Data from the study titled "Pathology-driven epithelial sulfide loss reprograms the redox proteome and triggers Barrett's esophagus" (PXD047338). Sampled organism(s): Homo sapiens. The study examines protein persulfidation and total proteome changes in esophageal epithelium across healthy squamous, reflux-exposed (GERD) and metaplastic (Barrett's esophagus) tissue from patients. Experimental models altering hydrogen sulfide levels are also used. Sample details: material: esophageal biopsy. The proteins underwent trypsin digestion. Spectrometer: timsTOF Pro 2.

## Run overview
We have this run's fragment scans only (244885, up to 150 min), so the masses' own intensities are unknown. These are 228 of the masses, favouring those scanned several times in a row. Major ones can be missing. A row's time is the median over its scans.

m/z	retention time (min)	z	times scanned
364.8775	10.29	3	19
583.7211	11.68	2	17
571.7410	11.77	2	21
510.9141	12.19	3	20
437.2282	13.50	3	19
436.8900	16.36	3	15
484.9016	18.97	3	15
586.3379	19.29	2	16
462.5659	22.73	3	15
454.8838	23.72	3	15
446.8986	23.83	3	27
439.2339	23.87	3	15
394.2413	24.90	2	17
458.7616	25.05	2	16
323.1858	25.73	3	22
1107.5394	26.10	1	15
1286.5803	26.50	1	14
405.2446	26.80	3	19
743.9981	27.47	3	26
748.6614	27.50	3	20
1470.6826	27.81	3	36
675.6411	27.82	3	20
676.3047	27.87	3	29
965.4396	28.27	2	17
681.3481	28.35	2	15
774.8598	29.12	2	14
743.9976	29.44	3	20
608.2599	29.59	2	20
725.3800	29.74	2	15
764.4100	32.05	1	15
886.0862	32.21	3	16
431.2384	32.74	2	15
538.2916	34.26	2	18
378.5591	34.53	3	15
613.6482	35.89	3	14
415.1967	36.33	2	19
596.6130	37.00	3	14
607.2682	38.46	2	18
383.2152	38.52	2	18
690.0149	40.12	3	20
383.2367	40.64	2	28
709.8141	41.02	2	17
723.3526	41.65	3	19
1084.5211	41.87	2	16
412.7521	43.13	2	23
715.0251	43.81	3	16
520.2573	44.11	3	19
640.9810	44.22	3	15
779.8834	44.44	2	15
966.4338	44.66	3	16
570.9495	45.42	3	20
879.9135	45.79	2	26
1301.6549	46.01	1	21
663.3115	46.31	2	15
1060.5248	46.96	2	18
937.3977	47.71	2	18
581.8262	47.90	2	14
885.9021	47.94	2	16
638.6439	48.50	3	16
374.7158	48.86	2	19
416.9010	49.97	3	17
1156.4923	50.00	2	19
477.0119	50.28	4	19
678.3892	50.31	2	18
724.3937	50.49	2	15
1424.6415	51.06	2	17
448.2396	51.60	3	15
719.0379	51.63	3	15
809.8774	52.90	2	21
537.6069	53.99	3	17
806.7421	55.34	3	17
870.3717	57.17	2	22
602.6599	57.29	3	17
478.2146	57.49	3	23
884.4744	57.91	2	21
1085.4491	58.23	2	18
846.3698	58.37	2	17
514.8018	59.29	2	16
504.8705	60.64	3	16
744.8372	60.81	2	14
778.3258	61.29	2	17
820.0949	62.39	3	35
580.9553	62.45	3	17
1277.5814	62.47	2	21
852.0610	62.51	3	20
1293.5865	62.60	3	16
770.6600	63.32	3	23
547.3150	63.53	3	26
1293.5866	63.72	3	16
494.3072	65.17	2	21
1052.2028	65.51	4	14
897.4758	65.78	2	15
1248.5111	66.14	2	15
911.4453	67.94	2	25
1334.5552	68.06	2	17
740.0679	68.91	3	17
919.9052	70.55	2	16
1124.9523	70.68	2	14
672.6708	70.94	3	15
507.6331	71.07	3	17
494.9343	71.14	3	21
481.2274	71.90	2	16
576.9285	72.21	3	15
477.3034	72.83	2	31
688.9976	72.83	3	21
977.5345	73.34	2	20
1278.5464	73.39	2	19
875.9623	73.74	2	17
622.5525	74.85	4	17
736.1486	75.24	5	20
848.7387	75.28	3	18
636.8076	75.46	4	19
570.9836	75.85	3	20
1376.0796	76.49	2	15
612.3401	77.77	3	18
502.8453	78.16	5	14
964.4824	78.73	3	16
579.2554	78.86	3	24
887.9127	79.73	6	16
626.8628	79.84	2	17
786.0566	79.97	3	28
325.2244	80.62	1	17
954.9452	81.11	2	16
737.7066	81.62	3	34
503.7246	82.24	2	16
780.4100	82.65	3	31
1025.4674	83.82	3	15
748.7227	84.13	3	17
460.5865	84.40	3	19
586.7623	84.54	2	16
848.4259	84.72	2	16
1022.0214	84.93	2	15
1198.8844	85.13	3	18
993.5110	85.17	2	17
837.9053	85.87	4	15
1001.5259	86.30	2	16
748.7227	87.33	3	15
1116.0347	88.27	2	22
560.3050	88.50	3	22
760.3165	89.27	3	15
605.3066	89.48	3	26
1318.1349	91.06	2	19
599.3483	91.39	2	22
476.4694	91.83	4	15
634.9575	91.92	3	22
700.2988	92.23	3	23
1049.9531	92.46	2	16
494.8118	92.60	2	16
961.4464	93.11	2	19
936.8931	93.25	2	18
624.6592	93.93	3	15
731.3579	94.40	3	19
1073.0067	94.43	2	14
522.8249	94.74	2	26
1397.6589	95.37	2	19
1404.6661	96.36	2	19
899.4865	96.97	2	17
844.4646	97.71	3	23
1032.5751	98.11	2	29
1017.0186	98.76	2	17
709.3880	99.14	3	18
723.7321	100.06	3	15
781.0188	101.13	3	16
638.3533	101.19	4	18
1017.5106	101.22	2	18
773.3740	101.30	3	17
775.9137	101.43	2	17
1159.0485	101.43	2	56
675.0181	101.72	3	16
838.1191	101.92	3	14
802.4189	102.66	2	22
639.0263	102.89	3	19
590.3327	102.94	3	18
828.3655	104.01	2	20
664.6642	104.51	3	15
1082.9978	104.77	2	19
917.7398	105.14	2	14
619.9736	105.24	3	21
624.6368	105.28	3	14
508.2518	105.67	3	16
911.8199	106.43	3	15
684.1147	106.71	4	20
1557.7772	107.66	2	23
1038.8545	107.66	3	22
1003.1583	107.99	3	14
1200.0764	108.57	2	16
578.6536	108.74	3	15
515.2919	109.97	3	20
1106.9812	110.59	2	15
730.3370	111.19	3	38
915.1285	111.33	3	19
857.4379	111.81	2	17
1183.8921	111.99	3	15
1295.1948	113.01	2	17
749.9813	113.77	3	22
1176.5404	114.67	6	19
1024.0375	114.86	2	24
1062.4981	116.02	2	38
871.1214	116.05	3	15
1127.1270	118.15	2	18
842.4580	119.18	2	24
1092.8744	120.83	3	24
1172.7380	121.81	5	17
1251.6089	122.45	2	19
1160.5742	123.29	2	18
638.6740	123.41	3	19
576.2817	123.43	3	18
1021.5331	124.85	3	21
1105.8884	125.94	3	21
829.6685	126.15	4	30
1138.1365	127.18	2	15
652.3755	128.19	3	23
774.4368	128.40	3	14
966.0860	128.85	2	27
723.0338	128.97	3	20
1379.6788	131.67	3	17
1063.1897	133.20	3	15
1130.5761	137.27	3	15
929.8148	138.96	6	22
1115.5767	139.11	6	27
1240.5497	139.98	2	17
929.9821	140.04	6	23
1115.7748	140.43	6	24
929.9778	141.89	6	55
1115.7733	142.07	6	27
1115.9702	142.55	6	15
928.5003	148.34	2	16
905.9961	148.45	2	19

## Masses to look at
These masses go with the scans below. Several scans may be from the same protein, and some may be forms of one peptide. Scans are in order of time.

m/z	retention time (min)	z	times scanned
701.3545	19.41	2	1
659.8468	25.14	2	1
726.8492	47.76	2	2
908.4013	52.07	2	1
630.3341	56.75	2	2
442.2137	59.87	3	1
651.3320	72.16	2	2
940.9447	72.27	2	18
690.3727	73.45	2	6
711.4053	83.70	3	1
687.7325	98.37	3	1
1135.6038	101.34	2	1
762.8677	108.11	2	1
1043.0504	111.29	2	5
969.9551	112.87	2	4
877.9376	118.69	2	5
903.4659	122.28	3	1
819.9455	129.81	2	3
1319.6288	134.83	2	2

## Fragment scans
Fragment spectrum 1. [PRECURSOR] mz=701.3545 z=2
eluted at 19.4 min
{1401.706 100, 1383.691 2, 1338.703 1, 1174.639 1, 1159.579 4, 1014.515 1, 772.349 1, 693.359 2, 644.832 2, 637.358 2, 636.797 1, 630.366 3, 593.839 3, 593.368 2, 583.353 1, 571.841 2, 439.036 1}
Interpreted peaks: 630.37 -> y5, 1159.58 -> y11, 772.35 -> b8, 1014.52 -> y10-NH3, 1401.71 -> precursor
Peptide call: LEQGGTADGLRER, probability 0.60; else something unlisted, probability 0.40
Source protein: U4/U6.U5 tri-snRNP-associated protein 1 (SART1, O43290), if the peptide is right

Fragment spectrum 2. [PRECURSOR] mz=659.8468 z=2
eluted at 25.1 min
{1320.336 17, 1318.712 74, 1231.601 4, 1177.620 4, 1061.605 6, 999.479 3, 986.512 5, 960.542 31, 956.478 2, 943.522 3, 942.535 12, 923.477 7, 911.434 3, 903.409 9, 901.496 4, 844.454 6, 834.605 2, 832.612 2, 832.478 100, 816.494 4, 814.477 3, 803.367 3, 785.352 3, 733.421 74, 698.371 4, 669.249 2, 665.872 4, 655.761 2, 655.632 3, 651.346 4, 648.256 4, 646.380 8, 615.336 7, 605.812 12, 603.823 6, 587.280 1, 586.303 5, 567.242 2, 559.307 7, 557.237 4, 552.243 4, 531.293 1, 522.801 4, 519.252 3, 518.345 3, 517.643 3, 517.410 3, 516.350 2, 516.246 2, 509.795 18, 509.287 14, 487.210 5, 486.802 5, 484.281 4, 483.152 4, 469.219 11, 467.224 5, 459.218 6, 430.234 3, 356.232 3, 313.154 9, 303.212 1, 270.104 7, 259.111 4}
Interpreted peaks: 303.21 -> y2 +KR, 646.38 -> y5 +ETL, 733.42 -> y6 +S, 832.48 -> y7 +V, 960.54 -> y8 +Q, 1061.61 -> y9 +T, 531.29 -> y9 2+, 487.21 -> b5, 903.41 -> b9, 814.48 -> y7-H2O, 942.54 -> y8-H2O, 943.52 -> y8-NH3, 615.34 -> y11-H2O 2+, 999.48 -> b10-NH3, 459.22 -> a5, 651.35 -> precursor-NH3 2+
Peptide call: AADTQVSETLKR, probability 0.99
Source protein: Stalled ribosome sensor GCN1 (GCN1, Q92616)

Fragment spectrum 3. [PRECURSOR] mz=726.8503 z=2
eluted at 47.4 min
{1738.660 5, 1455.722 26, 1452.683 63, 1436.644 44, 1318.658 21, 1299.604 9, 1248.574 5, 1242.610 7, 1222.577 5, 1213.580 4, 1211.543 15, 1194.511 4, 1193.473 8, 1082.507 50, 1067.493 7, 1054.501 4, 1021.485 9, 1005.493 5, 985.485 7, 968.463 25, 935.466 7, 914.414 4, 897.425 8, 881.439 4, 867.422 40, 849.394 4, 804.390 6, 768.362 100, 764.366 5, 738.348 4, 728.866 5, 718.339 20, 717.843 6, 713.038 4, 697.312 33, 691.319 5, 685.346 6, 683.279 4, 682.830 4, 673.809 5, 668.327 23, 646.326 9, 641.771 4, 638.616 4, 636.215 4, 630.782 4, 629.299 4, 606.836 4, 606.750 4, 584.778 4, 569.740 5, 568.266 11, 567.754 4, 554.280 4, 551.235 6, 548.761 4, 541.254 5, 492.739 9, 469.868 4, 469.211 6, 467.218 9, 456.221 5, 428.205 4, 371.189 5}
Interpreted peaks: 697.31 -> y6, 768.36 -> y7 +A, 867.42 -> y8 +V, 1082.51 -> y11 +ASG, 1211.54 -> y12 +E, 371.19 -> b3 +LQE, 685.35 -> b7, 849.39 -> y8-H2O, 1194.51 -> y12-NH3, 568.27 -> b6-H2O, 668.33 -> b7-NH3, 717.84 -> precursor-H2O 2+, 718.34 -> precursor-NH3 2+, 1452.68 -> precursor
Peptide call: LQEASGVADALQAR with an aluminium ion in place of three protons (+23.958 Da) (unlocalised), probability 0.40; else something unlisted, probability 0.60
Source protein: Ciliary rootlet coiled-coil protein 2 (CROCC2, H7BZ55), if the peptide is right

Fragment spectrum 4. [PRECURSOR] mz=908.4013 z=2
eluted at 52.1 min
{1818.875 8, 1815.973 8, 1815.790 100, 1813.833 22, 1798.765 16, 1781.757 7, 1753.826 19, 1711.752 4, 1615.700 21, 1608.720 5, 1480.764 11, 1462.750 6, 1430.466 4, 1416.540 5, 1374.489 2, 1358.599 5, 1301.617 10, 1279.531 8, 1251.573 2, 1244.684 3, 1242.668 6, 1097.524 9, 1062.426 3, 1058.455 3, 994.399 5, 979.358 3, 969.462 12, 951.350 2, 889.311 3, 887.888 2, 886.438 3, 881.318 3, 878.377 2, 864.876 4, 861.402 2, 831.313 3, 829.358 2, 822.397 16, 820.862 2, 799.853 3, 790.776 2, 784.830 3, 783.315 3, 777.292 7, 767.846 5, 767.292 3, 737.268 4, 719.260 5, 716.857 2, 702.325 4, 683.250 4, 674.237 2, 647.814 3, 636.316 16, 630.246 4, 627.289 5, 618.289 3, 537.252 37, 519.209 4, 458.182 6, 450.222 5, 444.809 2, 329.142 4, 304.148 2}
Interpreted peaks: 450.22 -> y4, 537.25 -> y5 +S, 636.32 -> y6 +V, 822.40 -> y7 +W, 969.46 -> y8 +F, 1097.52 -> y9 +Q, 1358.60 -> y12 +GGM[Oxidation], 1615.70 -> y14 +QE, 329.14 -> b3 +AEQ, 458.18 -> b4 +E, 719.26 -> b7 +GGM[Oxidation], 994.40 -> b9 +QF, 1279.53 -> b11 +WV, 799.85 -> y14-NH3 2+
Peptide call: AEQEGGM[Oxidation]QFWVSSESK, probability 0.99
Source protein: CD109 antigen (CD109, Q6YHK3)

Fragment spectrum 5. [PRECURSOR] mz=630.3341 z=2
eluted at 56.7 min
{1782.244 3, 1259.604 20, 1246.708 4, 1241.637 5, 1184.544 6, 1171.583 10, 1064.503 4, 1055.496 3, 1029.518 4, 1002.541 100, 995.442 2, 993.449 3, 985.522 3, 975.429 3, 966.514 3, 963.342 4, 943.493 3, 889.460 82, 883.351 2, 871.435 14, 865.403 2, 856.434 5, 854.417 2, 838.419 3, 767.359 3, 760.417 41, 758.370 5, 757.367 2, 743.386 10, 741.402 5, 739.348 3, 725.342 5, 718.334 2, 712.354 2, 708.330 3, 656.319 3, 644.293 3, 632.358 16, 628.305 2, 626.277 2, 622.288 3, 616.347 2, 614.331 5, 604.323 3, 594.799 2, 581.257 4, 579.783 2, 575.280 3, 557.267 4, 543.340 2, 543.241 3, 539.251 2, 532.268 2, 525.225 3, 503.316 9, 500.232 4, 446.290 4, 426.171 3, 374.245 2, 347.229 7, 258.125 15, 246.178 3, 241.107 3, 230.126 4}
Interpreted peaks: 246.18 -> y2 +VK, 347.23 -> y3 +T, 446.29 -> y4 +V, 503.32 -> y5 +G, 632.36 -> y6 +E, 760.42 -> y7 +Q, 889.46 -> y8 +E, 1002.54 -> y9 +I, 258.13 -> b2 +AW, 628.31 -> b5 +IEQ, 743.39 -> y7-NH3, 871.44 -> y8-H2O, 985.52 -> y9-NH3, 1171.58 -> y10-NH3, 230.13 -> a2, 500.23 -> IEQE internal, 557.27 -> WIEQ internal
Peptide call: AWIEQEGVTVK, probability 0.99
Source protein: Annexin A8-like protein 1 (ANXA8L1, Q5VT79)

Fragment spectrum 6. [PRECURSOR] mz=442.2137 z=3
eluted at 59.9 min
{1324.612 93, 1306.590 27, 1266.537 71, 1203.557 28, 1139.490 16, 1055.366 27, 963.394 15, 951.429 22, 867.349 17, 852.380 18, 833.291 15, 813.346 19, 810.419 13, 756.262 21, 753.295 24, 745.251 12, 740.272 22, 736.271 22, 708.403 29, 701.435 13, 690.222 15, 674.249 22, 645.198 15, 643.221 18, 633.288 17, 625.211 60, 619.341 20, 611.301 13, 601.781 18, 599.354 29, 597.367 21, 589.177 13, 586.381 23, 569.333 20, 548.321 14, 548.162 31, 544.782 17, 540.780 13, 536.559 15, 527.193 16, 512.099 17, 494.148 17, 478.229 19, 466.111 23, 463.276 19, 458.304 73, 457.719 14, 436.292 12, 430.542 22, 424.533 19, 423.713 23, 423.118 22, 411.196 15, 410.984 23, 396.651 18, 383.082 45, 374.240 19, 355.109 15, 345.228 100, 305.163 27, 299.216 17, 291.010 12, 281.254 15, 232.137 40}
Interpreted peaks: 345.23 -> y3 +LGR, 383.08 -> b3 +ND[Cation:Al]E, 625.21 -> b5 +EL, 867.35 -> b7 +NK, 463.28 -> y8-NH3 2+
Peptide call: NDEELNKLLGR plus an aluminium ion in place of three protons (+23.958 Da), site not determined, probability 0.90
Source protein: Histone H2A type 1-B/E (H2AC4, P04908) (or a close relative)

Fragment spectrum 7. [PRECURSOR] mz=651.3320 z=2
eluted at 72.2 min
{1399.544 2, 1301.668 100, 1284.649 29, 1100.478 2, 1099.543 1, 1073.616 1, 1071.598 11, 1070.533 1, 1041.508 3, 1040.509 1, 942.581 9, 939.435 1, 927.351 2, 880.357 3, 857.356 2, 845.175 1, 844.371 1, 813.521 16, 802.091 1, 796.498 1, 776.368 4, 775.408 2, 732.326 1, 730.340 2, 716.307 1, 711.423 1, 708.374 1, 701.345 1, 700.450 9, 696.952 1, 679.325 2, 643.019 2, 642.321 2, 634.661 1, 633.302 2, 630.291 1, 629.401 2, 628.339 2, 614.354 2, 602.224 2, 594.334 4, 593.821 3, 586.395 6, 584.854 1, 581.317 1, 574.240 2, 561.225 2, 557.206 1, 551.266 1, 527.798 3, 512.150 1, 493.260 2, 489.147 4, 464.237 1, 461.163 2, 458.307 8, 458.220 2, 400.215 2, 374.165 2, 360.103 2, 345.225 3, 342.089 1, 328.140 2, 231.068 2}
Compared with scan 6, the neutral mass is about 22.97 Da lighter. Recurring here: scan 6's y3. Moved by the same mass: scan 6's b3 to 360.10, b7 to 844.37.
Interpreted peaks: 345.23 -> y3 +LGR, 458.31 -> y4 +L, 586.40 -> y5 +K, 700.45 -> y6 +N, 813.52 -> y7 +L, 942.58 -> y8 +E, 1071.60 -> y9 +E, 593.82 -> y10 2+ +D, 360.10 -> b3 +N[Deamidated]DE, 489.15 -> b4 +E, 602.22 -> b5 +L, 844.37 -> b7 +NK, 1070.53 -> b9 +LL, 796.50 -> y7-NH3, 527.80 -> y9-NH3 2+, 342.09 -> b3-H2O, 939.44 -> b8-H2O, 642.32 -> precursor-H2O 2+, 1301.67 -> precursor
Peptide call: N[Deamidated]DEELNKLLGR, probability 0.99
Source protein: Histone H2A type 1-B/E (H2AC4, P04908) (or a close relative)

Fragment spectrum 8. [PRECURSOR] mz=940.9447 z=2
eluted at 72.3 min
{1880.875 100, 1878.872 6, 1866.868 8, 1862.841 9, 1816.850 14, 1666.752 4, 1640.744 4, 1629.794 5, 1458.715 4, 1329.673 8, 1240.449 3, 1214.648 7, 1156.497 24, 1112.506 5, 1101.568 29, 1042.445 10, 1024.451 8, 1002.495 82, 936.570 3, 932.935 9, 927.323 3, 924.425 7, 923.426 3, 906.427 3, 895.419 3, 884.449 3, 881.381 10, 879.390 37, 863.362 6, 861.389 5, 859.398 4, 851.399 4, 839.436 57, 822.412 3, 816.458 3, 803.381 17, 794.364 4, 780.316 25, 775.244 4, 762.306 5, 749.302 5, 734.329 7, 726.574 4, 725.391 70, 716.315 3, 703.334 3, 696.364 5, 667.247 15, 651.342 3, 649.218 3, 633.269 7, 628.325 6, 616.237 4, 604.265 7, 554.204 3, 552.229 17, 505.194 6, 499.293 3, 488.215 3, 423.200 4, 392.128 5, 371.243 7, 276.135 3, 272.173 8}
Interpreted peaks: 272.17 -> y2 +PR, 371.24 -> y3 +V, 499.29 -> y4 +Q, 725.39 -> y6 +PE, 839.44 -> y7 +N, 1002.50 -> y8 +Y, 1101.57 -> y9 +V, 1214.65 -> y10 +L, 1329.67 -> y11 +D, 1458.72 -> y12 +E, 803.38 -> y13 2+ +M[Oxidation], 276.14 -> b2 +FQ, 667.25 -> b5 +M[Oxidation]ED, 780.32 -> b6 +L, 879.39 -> b7 +V, 1042.45 -> b8 +Y, 1156.50 -> b9 +N, 822.41 -> y7-NH3, 794.36 -> y13-H2O 2+, 488.22 -> b4-CH4SO, 649.22 -> b5-H2O, 762.31 -> b6-H2O, 861.39 -> b7-H2O, 1024.45 -> b8-H2O, 851.40 -> a7, 1880.88 -> precursor, 505.19 -> M[Oxidation]EDL internal
Peptide call: FQM[Oxidation]EDLVYNPEQVPR, probability 0.99
Source protein: Alpha-2-macroglobulin-like protein 1 (A2ML1, A8K2U0)

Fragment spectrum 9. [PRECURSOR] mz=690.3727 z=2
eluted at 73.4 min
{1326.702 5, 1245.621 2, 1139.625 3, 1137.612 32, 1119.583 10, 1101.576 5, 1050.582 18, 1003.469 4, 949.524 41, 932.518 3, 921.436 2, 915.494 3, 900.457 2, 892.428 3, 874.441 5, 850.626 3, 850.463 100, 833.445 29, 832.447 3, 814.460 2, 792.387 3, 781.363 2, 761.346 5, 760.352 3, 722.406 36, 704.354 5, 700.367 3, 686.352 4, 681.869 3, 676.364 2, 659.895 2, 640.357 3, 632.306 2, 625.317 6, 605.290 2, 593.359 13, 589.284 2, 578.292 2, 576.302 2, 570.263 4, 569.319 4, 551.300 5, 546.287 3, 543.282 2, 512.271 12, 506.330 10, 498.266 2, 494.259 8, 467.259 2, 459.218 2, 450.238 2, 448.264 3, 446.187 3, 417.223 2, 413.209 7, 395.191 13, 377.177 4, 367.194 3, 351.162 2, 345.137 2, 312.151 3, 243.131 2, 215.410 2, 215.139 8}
Interpreted peaks: 506.33 -> y4, 593.36 -> y5 +S, 722.41 -> y6 +E, 850.46 -> y7 +Q, 949.52 -> y8 +V, 1050.58 -> y9 +T, 1137.61 -> y10 +S, 569.32 -> y10 2+, 243.13 -> b2 +EL, 832.45 -> y7-H2O, 833.45 -> y7-NH3, 417.22 -> y7-NH3 2+, 932.52 -> y8-NH3, 1119.58 -> y10-H2O, 312.15 -> b3-H2O, 413.21 -> b4-H2O, 512.27 -> b5-H2O, 1003.47 -> b9-H2O, 215.14 -> a2, 681.87 -> precursor-NH3 2+, 345.14 -> QES internal
Peptide call: ELSTVQESFLVK, probability 0.99
Source protein: Alpha-2-macroglobulin-like protein 1 (A2ML1, A8K2U0)

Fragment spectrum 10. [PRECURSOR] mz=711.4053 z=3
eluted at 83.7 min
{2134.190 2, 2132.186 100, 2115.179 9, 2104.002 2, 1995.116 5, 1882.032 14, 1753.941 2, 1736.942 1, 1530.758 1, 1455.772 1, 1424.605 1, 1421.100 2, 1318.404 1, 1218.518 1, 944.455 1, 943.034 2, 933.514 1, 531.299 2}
Interpreted peaks: 1882.03 -> y16, 1995.12 -> y17 +L, 531.30 -> b9 2+, 1736.94 -> y15-NH3, 2132.19 -> precursor
Peptide call: HLQLAIRNDEELNKLLGR, probability 0.60; else something unlisted, probability 0.40
Source protein: Histone H2A type 1-B/E (H2AC4, P04908) (or a close relative), if the peptide is right

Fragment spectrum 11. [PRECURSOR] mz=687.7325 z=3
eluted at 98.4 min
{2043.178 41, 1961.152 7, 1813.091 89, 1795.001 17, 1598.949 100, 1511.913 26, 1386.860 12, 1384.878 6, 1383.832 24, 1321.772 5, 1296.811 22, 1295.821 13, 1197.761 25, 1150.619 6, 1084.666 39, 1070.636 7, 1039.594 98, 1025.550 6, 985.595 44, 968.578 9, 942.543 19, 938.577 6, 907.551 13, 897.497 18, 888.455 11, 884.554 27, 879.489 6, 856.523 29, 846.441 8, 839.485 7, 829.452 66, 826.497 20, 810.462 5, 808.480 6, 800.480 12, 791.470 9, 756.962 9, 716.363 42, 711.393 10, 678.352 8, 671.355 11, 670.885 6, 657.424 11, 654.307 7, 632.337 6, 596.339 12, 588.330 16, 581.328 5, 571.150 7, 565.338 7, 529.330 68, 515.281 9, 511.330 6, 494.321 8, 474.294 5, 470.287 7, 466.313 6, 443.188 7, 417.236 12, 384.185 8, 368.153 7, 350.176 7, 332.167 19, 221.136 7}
Interpreted peaks: 529.33 -> y5, 657.42 -> y6 +K, 884.55 -> y8 +NL, 985.60 -> y9 +T, 1084.67 -> y10 +V, 1197.76 -> y11 +L, 1296.81 -> y12 +V, 1383.83 -> y13 +S, 1511.91 -> y14 +Q, 1598.95 -> y15 +S, 856.52 -> y16 2+ +I, 1813.09 -> y17 +T, 350.18 -> b3 +TFT, 678.35 -> b6 +ISQ, 511.33 -> y5-H2O, 968.58 -> y9-NH3, 791.47 -> y15-NH3 2+, 332.17 -> b3-H2O, 846.44 -> b8-H2O
Peptide call: TFTISQSVLVTNLKPATIK, probability 0.99
Source protein: Alpha-2-macroglobulin-like protein 1 (A2ML1, A8K2U0)

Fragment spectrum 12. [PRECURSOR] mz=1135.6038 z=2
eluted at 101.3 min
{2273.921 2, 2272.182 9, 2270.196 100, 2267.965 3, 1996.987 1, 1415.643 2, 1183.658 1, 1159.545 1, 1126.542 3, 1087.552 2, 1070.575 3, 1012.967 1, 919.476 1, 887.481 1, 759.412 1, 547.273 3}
Interpreted peaks: 547.27 -> y5, 1070.58 -> y10, 1183.66 -> y11 +L
Peptide call: GKVASESVSLELPVDIVPDSTK, probability 0.60; else something unlisted, probability 0.40
Source protein: Alpha-2-macroglobulin-like protein 1 (A2ML1, A8K2U0), if the peptide is right

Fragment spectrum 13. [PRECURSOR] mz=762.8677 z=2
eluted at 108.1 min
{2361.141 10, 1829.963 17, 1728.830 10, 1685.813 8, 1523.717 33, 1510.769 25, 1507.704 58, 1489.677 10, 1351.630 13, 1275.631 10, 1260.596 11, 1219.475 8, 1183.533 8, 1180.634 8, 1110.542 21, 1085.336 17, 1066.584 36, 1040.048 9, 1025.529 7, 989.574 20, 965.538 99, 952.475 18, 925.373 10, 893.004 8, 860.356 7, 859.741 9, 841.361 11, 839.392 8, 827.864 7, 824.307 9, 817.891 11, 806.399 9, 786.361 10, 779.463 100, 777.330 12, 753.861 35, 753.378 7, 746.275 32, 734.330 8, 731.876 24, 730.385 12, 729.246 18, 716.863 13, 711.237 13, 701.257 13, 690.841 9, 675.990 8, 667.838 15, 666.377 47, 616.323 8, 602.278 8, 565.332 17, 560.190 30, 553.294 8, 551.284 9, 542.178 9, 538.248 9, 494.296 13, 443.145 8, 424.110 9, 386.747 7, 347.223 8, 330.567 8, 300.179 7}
Interpreted peaks: 347.22 -> y3 +VTK, 494.30 -> y4 +F, 565.33 -> y5 +A, 666.38 -> y6 +T, 779.46 -> y7 +L, 965.54 -> y8 +W, 1066.58 -> y9 +T, 1180.63 -> y10 +N, 560.19 -> b6, 746.28 -> b7 +W, 667.84 -> y12-H2O 2+, 542.18 -> b6-H2O, 729.25 -> b7-NH3, 753.86 -> precursor-H2O 2+
Peptide call: DGN[Deamidated]GNTWLTAFVTK, probability 0.95
Source protein: Alpha-2-macroglobulin-like protein 1 (A2ML1, A8K2U0)

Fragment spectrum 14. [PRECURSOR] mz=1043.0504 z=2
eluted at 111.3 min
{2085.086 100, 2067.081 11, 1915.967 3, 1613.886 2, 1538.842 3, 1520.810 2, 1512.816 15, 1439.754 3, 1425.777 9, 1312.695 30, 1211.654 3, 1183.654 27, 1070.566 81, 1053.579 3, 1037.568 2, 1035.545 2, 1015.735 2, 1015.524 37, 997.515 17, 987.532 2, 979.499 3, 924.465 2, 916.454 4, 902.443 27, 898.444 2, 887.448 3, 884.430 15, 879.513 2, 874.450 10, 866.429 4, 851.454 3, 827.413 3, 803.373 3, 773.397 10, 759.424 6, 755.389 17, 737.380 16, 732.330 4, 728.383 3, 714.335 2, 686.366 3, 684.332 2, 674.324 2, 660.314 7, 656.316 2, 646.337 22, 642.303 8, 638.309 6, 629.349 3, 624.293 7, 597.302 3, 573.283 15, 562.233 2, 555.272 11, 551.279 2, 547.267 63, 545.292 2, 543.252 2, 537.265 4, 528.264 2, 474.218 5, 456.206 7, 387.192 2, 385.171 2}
Interpreted peaks: 547.27 -> y5, 646.34 -> y6 +V, 759.42 -> y7 +I, 874.45 -> y8 +D, 1070.57 -> y10 +PV, 1183.65 -> y11 +L, 1312.70 -> y12 +E, 1425.78 -> y13 +L, 1512.82 -> y14 +S, 387.19 -> b4, 474.22 -> b5 +S, 573.28 -> b6 +V, 660.31 -> b7 +S, 773.40 -> b8 +L, 902.44 -> b9 +E, 1015.52 -> b10 +L, 1211.65 -> b12 +PV, 1439.75 -> b14 +DI, 1538.84 -> b15 +V, 456.21 -> b5-H2O, 555.27 -> b6-H2O, 642.30 -> b7-H2O, 755.39 -> b8-H2O, 884.43 -> b9-H2O, 997.52 -> b10-H2O, 1520.81 -> b15-H2O, 545.29 -> a6, 987.53 -> a10, 2085.09 -> precursor
Peptide call: VASESVSLELPVDIVPDSTK, probability 0.99
Source protein: Alpha-2-macroglobulin-like protein 1 (A2ML1, A8K2U0)

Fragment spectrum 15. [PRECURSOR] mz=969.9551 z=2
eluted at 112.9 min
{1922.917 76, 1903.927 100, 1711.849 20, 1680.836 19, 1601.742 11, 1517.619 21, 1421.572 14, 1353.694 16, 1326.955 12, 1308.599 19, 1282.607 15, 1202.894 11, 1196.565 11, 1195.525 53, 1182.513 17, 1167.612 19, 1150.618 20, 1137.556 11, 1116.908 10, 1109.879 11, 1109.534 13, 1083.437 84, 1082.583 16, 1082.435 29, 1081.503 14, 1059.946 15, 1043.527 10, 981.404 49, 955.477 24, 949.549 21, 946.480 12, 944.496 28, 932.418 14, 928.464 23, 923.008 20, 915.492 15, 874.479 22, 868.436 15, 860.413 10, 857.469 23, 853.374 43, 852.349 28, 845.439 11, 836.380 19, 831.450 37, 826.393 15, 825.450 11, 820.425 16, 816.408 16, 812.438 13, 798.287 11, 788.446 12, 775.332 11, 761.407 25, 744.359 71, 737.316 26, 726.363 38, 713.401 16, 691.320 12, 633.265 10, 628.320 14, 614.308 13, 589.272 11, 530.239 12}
Interpreted peaks: 852.35 -> y7, 981.40 -> y8 +E, 1082.44 -> y9 +T, 1195.53 -> y10 +L, 1308.60 -> y11 +L, 826.39 -> y14 2+ +LDD, 857.47 -> b8, 589.27 -> y10-H2O 2+, 726.36 -> b7-H2O
Peptide call: SSLLDDLLTESEDM[Oxidation]AQR, probability 0.90
Source protein: Dynamin-1-like protein (DNM1L, O00429)

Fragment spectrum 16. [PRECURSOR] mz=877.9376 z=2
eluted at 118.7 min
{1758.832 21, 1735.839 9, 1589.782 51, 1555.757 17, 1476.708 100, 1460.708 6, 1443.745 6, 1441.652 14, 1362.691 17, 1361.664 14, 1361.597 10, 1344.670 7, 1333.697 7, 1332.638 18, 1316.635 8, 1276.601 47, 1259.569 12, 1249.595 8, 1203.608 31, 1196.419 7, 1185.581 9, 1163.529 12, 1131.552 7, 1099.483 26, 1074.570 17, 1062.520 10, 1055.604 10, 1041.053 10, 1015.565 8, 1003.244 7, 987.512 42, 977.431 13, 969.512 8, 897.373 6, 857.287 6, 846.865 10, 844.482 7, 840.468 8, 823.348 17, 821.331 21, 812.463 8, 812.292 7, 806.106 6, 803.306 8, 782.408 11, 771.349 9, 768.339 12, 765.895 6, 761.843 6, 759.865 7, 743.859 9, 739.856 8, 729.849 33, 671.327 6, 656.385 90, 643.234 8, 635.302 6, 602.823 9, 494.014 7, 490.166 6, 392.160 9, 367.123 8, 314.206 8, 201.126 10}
Interpreted peaks: 768.34 -> y7, 1099.48 -> y10 +PSF, 1441.65 -> y12 +WR, 201.13 -> b2 +SI, 314.21 -> b3 +I, 656.39 -> b5 +WR, 840.47 -> b7 +PS, 1074.57 -> b9 +FS, 1203.61 -> b10 +E, 1361.66 -> b12 +GT, 1476.71 -> b13 +D, 1589.78 -> b14 +L, 969.51 -> b8-H2O, 1185.58 -> b10-H2O, 1344.67 -> b12-NH3, 729.85 -> b13-H2O 2+
Peptide call: SIIWRPSFSEGTDLF, probability 0.99
Source protein: Alpha-2-macroglobulin-like protein 1 (A2ML1, A8K2U0)

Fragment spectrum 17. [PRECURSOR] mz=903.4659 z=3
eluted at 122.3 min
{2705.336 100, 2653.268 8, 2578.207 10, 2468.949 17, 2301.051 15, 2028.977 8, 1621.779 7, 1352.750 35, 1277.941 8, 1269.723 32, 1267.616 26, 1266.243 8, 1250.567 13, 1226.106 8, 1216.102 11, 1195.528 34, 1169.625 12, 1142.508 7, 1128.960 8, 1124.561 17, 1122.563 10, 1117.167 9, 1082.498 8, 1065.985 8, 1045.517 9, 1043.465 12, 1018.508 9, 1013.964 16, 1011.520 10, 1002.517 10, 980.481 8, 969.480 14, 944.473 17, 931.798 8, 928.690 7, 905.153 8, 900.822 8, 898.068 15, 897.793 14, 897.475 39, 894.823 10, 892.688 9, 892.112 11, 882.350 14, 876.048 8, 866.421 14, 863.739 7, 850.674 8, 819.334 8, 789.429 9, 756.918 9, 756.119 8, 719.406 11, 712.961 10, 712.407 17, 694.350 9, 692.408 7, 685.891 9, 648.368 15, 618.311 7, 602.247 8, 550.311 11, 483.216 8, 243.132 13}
Interpreted peaks: 648.37 -> y6, 719.41 -> y7 +A, 866.42 -> y8 +M[Oxidation], 1082.50 -> y10 +TD, 1269.72 -> b12, 1018.51 -> y10-CH4SO, 1250.57 -> y12-NH3, 1216.10 -> y24-NH3 2+, 1352.75 -> b13-H2O, 897.48 -> precursor-H2O 3+, 897.79 -> precursor-NH3 3+
Peptide call: FISNPNSIILAVTAANTDM[Oxidation]ATSEALK, probability 0.60; else something unlisted, probability 0.40
Source protein: Dynamin-1-like protein (DNM1L, O00429), if the peptide is right

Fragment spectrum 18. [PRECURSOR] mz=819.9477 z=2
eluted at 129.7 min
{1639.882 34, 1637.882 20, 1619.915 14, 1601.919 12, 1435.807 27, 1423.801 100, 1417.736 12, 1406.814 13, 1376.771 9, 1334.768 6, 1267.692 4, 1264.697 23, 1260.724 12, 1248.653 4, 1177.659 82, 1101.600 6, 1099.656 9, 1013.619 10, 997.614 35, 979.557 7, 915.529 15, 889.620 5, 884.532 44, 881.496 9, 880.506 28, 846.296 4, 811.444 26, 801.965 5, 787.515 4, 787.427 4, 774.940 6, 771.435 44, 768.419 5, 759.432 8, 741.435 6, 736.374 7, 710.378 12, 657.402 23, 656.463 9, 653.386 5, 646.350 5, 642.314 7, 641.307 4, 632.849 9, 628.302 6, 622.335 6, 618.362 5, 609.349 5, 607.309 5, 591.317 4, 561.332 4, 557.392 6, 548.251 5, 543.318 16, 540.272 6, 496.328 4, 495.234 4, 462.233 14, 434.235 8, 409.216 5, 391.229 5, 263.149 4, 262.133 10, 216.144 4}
Interpreted peaks: 391.23 -> y3 +KPF, 609.35 -> y5 +AF, 710.38 -> y6 +T, 880.51 -> y8 +GL, 979.56 -> y9 +V, 1177.66 -> y11 +PT, 1264.70 -> y12 +S, 632.85 -> y12 2+, 462.23 -> b5, 1101.60 -> b12, 1248.65 -> b13 +F, 1376.77 -> b14 +K, 642.31 -> b7-H2O, 811.44 -> precursor-NH3 2+
Peptide call: GFGLSPTVGLTAFKPF, probability 0.99
Source protein: Alpha-2-macroglobulin-like protein 1 (A2ML1, A8K2U0)

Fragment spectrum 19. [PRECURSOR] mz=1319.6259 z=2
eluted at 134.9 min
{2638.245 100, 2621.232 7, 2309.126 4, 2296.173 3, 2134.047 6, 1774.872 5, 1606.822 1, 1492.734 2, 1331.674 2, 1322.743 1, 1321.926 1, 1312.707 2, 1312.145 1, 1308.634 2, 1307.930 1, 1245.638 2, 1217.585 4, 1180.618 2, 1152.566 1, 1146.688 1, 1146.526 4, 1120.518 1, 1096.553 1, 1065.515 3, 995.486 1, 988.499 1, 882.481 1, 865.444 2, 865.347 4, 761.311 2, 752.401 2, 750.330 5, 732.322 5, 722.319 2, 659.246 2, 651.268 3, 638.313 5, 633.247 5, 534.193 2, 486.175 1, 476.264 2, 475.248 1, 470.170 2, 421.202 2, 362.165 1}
Interpreted peaks: 475.25 -> y5, 638.31 -> y6 +Y, 1065.52 -> y10, 1492.73 -> y14, 2309.13 -> y22, 651.27 -> b6, 750.33 -> b7 +V, 865.35 -> b8 +D, 1146.53 -> b11 +PAL, 1217.59 -> b12 +A, 486.18 -> b5-H2O, 633.25 -> b6-H2O, 732.32 -> b7-H2O, 2638.25 -> precursor
Peptide call: DDVSSFVDPALALQDAQDLYAAGEK, probability 0.90
Source protein: Annexin A8-like protein 1 (ANXA8L1, Q5VT79)

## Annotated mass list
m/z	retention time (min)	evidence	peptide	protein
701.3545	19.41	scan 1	LEQGGTADGLRER (uncertain)	SART1, if the peptide is right
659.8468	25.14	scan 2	AADTQVSETLKR	GCN1
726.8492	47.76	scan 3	LQEASGVADALQAR with an aluminium ion in place of three protons (+23.958 Da) (unlocalised) (only a guess)	CROCC2, if the peptide is right
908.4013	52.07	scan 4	AEQEGGM[Oxidation]QFWVSSESK	CD109
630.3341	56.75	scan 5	AWIEQEGVTVK	ANXA8L1
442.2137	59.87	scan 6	NDEELNKLLGR plus an aluminium ion in place of three protons (+23.958 Da), site not determined	H2AC4 (or a close relative)
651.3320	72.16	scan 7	N[Deamidated]DEELNKLLGR	H2AC4 (or a close relative)
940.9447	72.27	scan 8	FQM[Oxidation]EDLVYNPEQVPR	A2ML1
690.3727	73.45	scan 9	ELSTVQESFLVK	A2ML1
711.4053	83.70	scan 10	HLQLAIRNDEELNKLLGR (uncertain)	H2AC4 (or a close relative), if the peptide is right
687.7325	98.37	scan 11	TFTISQSVLVTNLKPATIK	A2ML1
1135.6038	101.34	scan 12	GKVASESVSLELPVDIVPDSTK (uncertain)	A2ML1, if the peptide is right
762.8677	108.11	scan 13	DGN[Deamidated]GNTWLTAFVTK	A2ML1
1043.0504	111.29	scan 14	VASESVSLELPVDIVPDSTK	A2ML1
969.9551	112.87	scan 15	SSLLDDLLTESEDM[Oxidation]AQR	DNM1L
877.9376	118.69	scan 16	SIIWRPSFSEGTDLF	A2ML1
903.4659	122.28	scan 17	FISNPNSIILAVTAANTDM[Oxidation]ATSEALK (uncertain)	DNM1L, if the peptide is right
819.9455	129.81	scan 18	GFGLSPTVGLTAFKPF	A2ML1
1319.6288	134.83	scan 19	DDVSSFVDPALALQDAQDLYAAGEK	ANXA8L1

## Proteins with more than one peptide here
- Scans 5 and 19: 2 peptides of Annexin A8-like protein 1 (ANXA8L1, Q5VT79). These scans cover residues 6-16 and 168-192 of its 327 residues.
- Scans 8, 9, 11, 13, 14, 16 and 18: 7 peptides of Alpha-2-macroglobulin-like protein 1 (A2ML1, A8K2U0). These scans cover residues 228-239, 419-433, 658-672, 775-790, 924-943, 1030-1043 and 1416-1434 of its 1454 residues. Scan 12 may belong here too.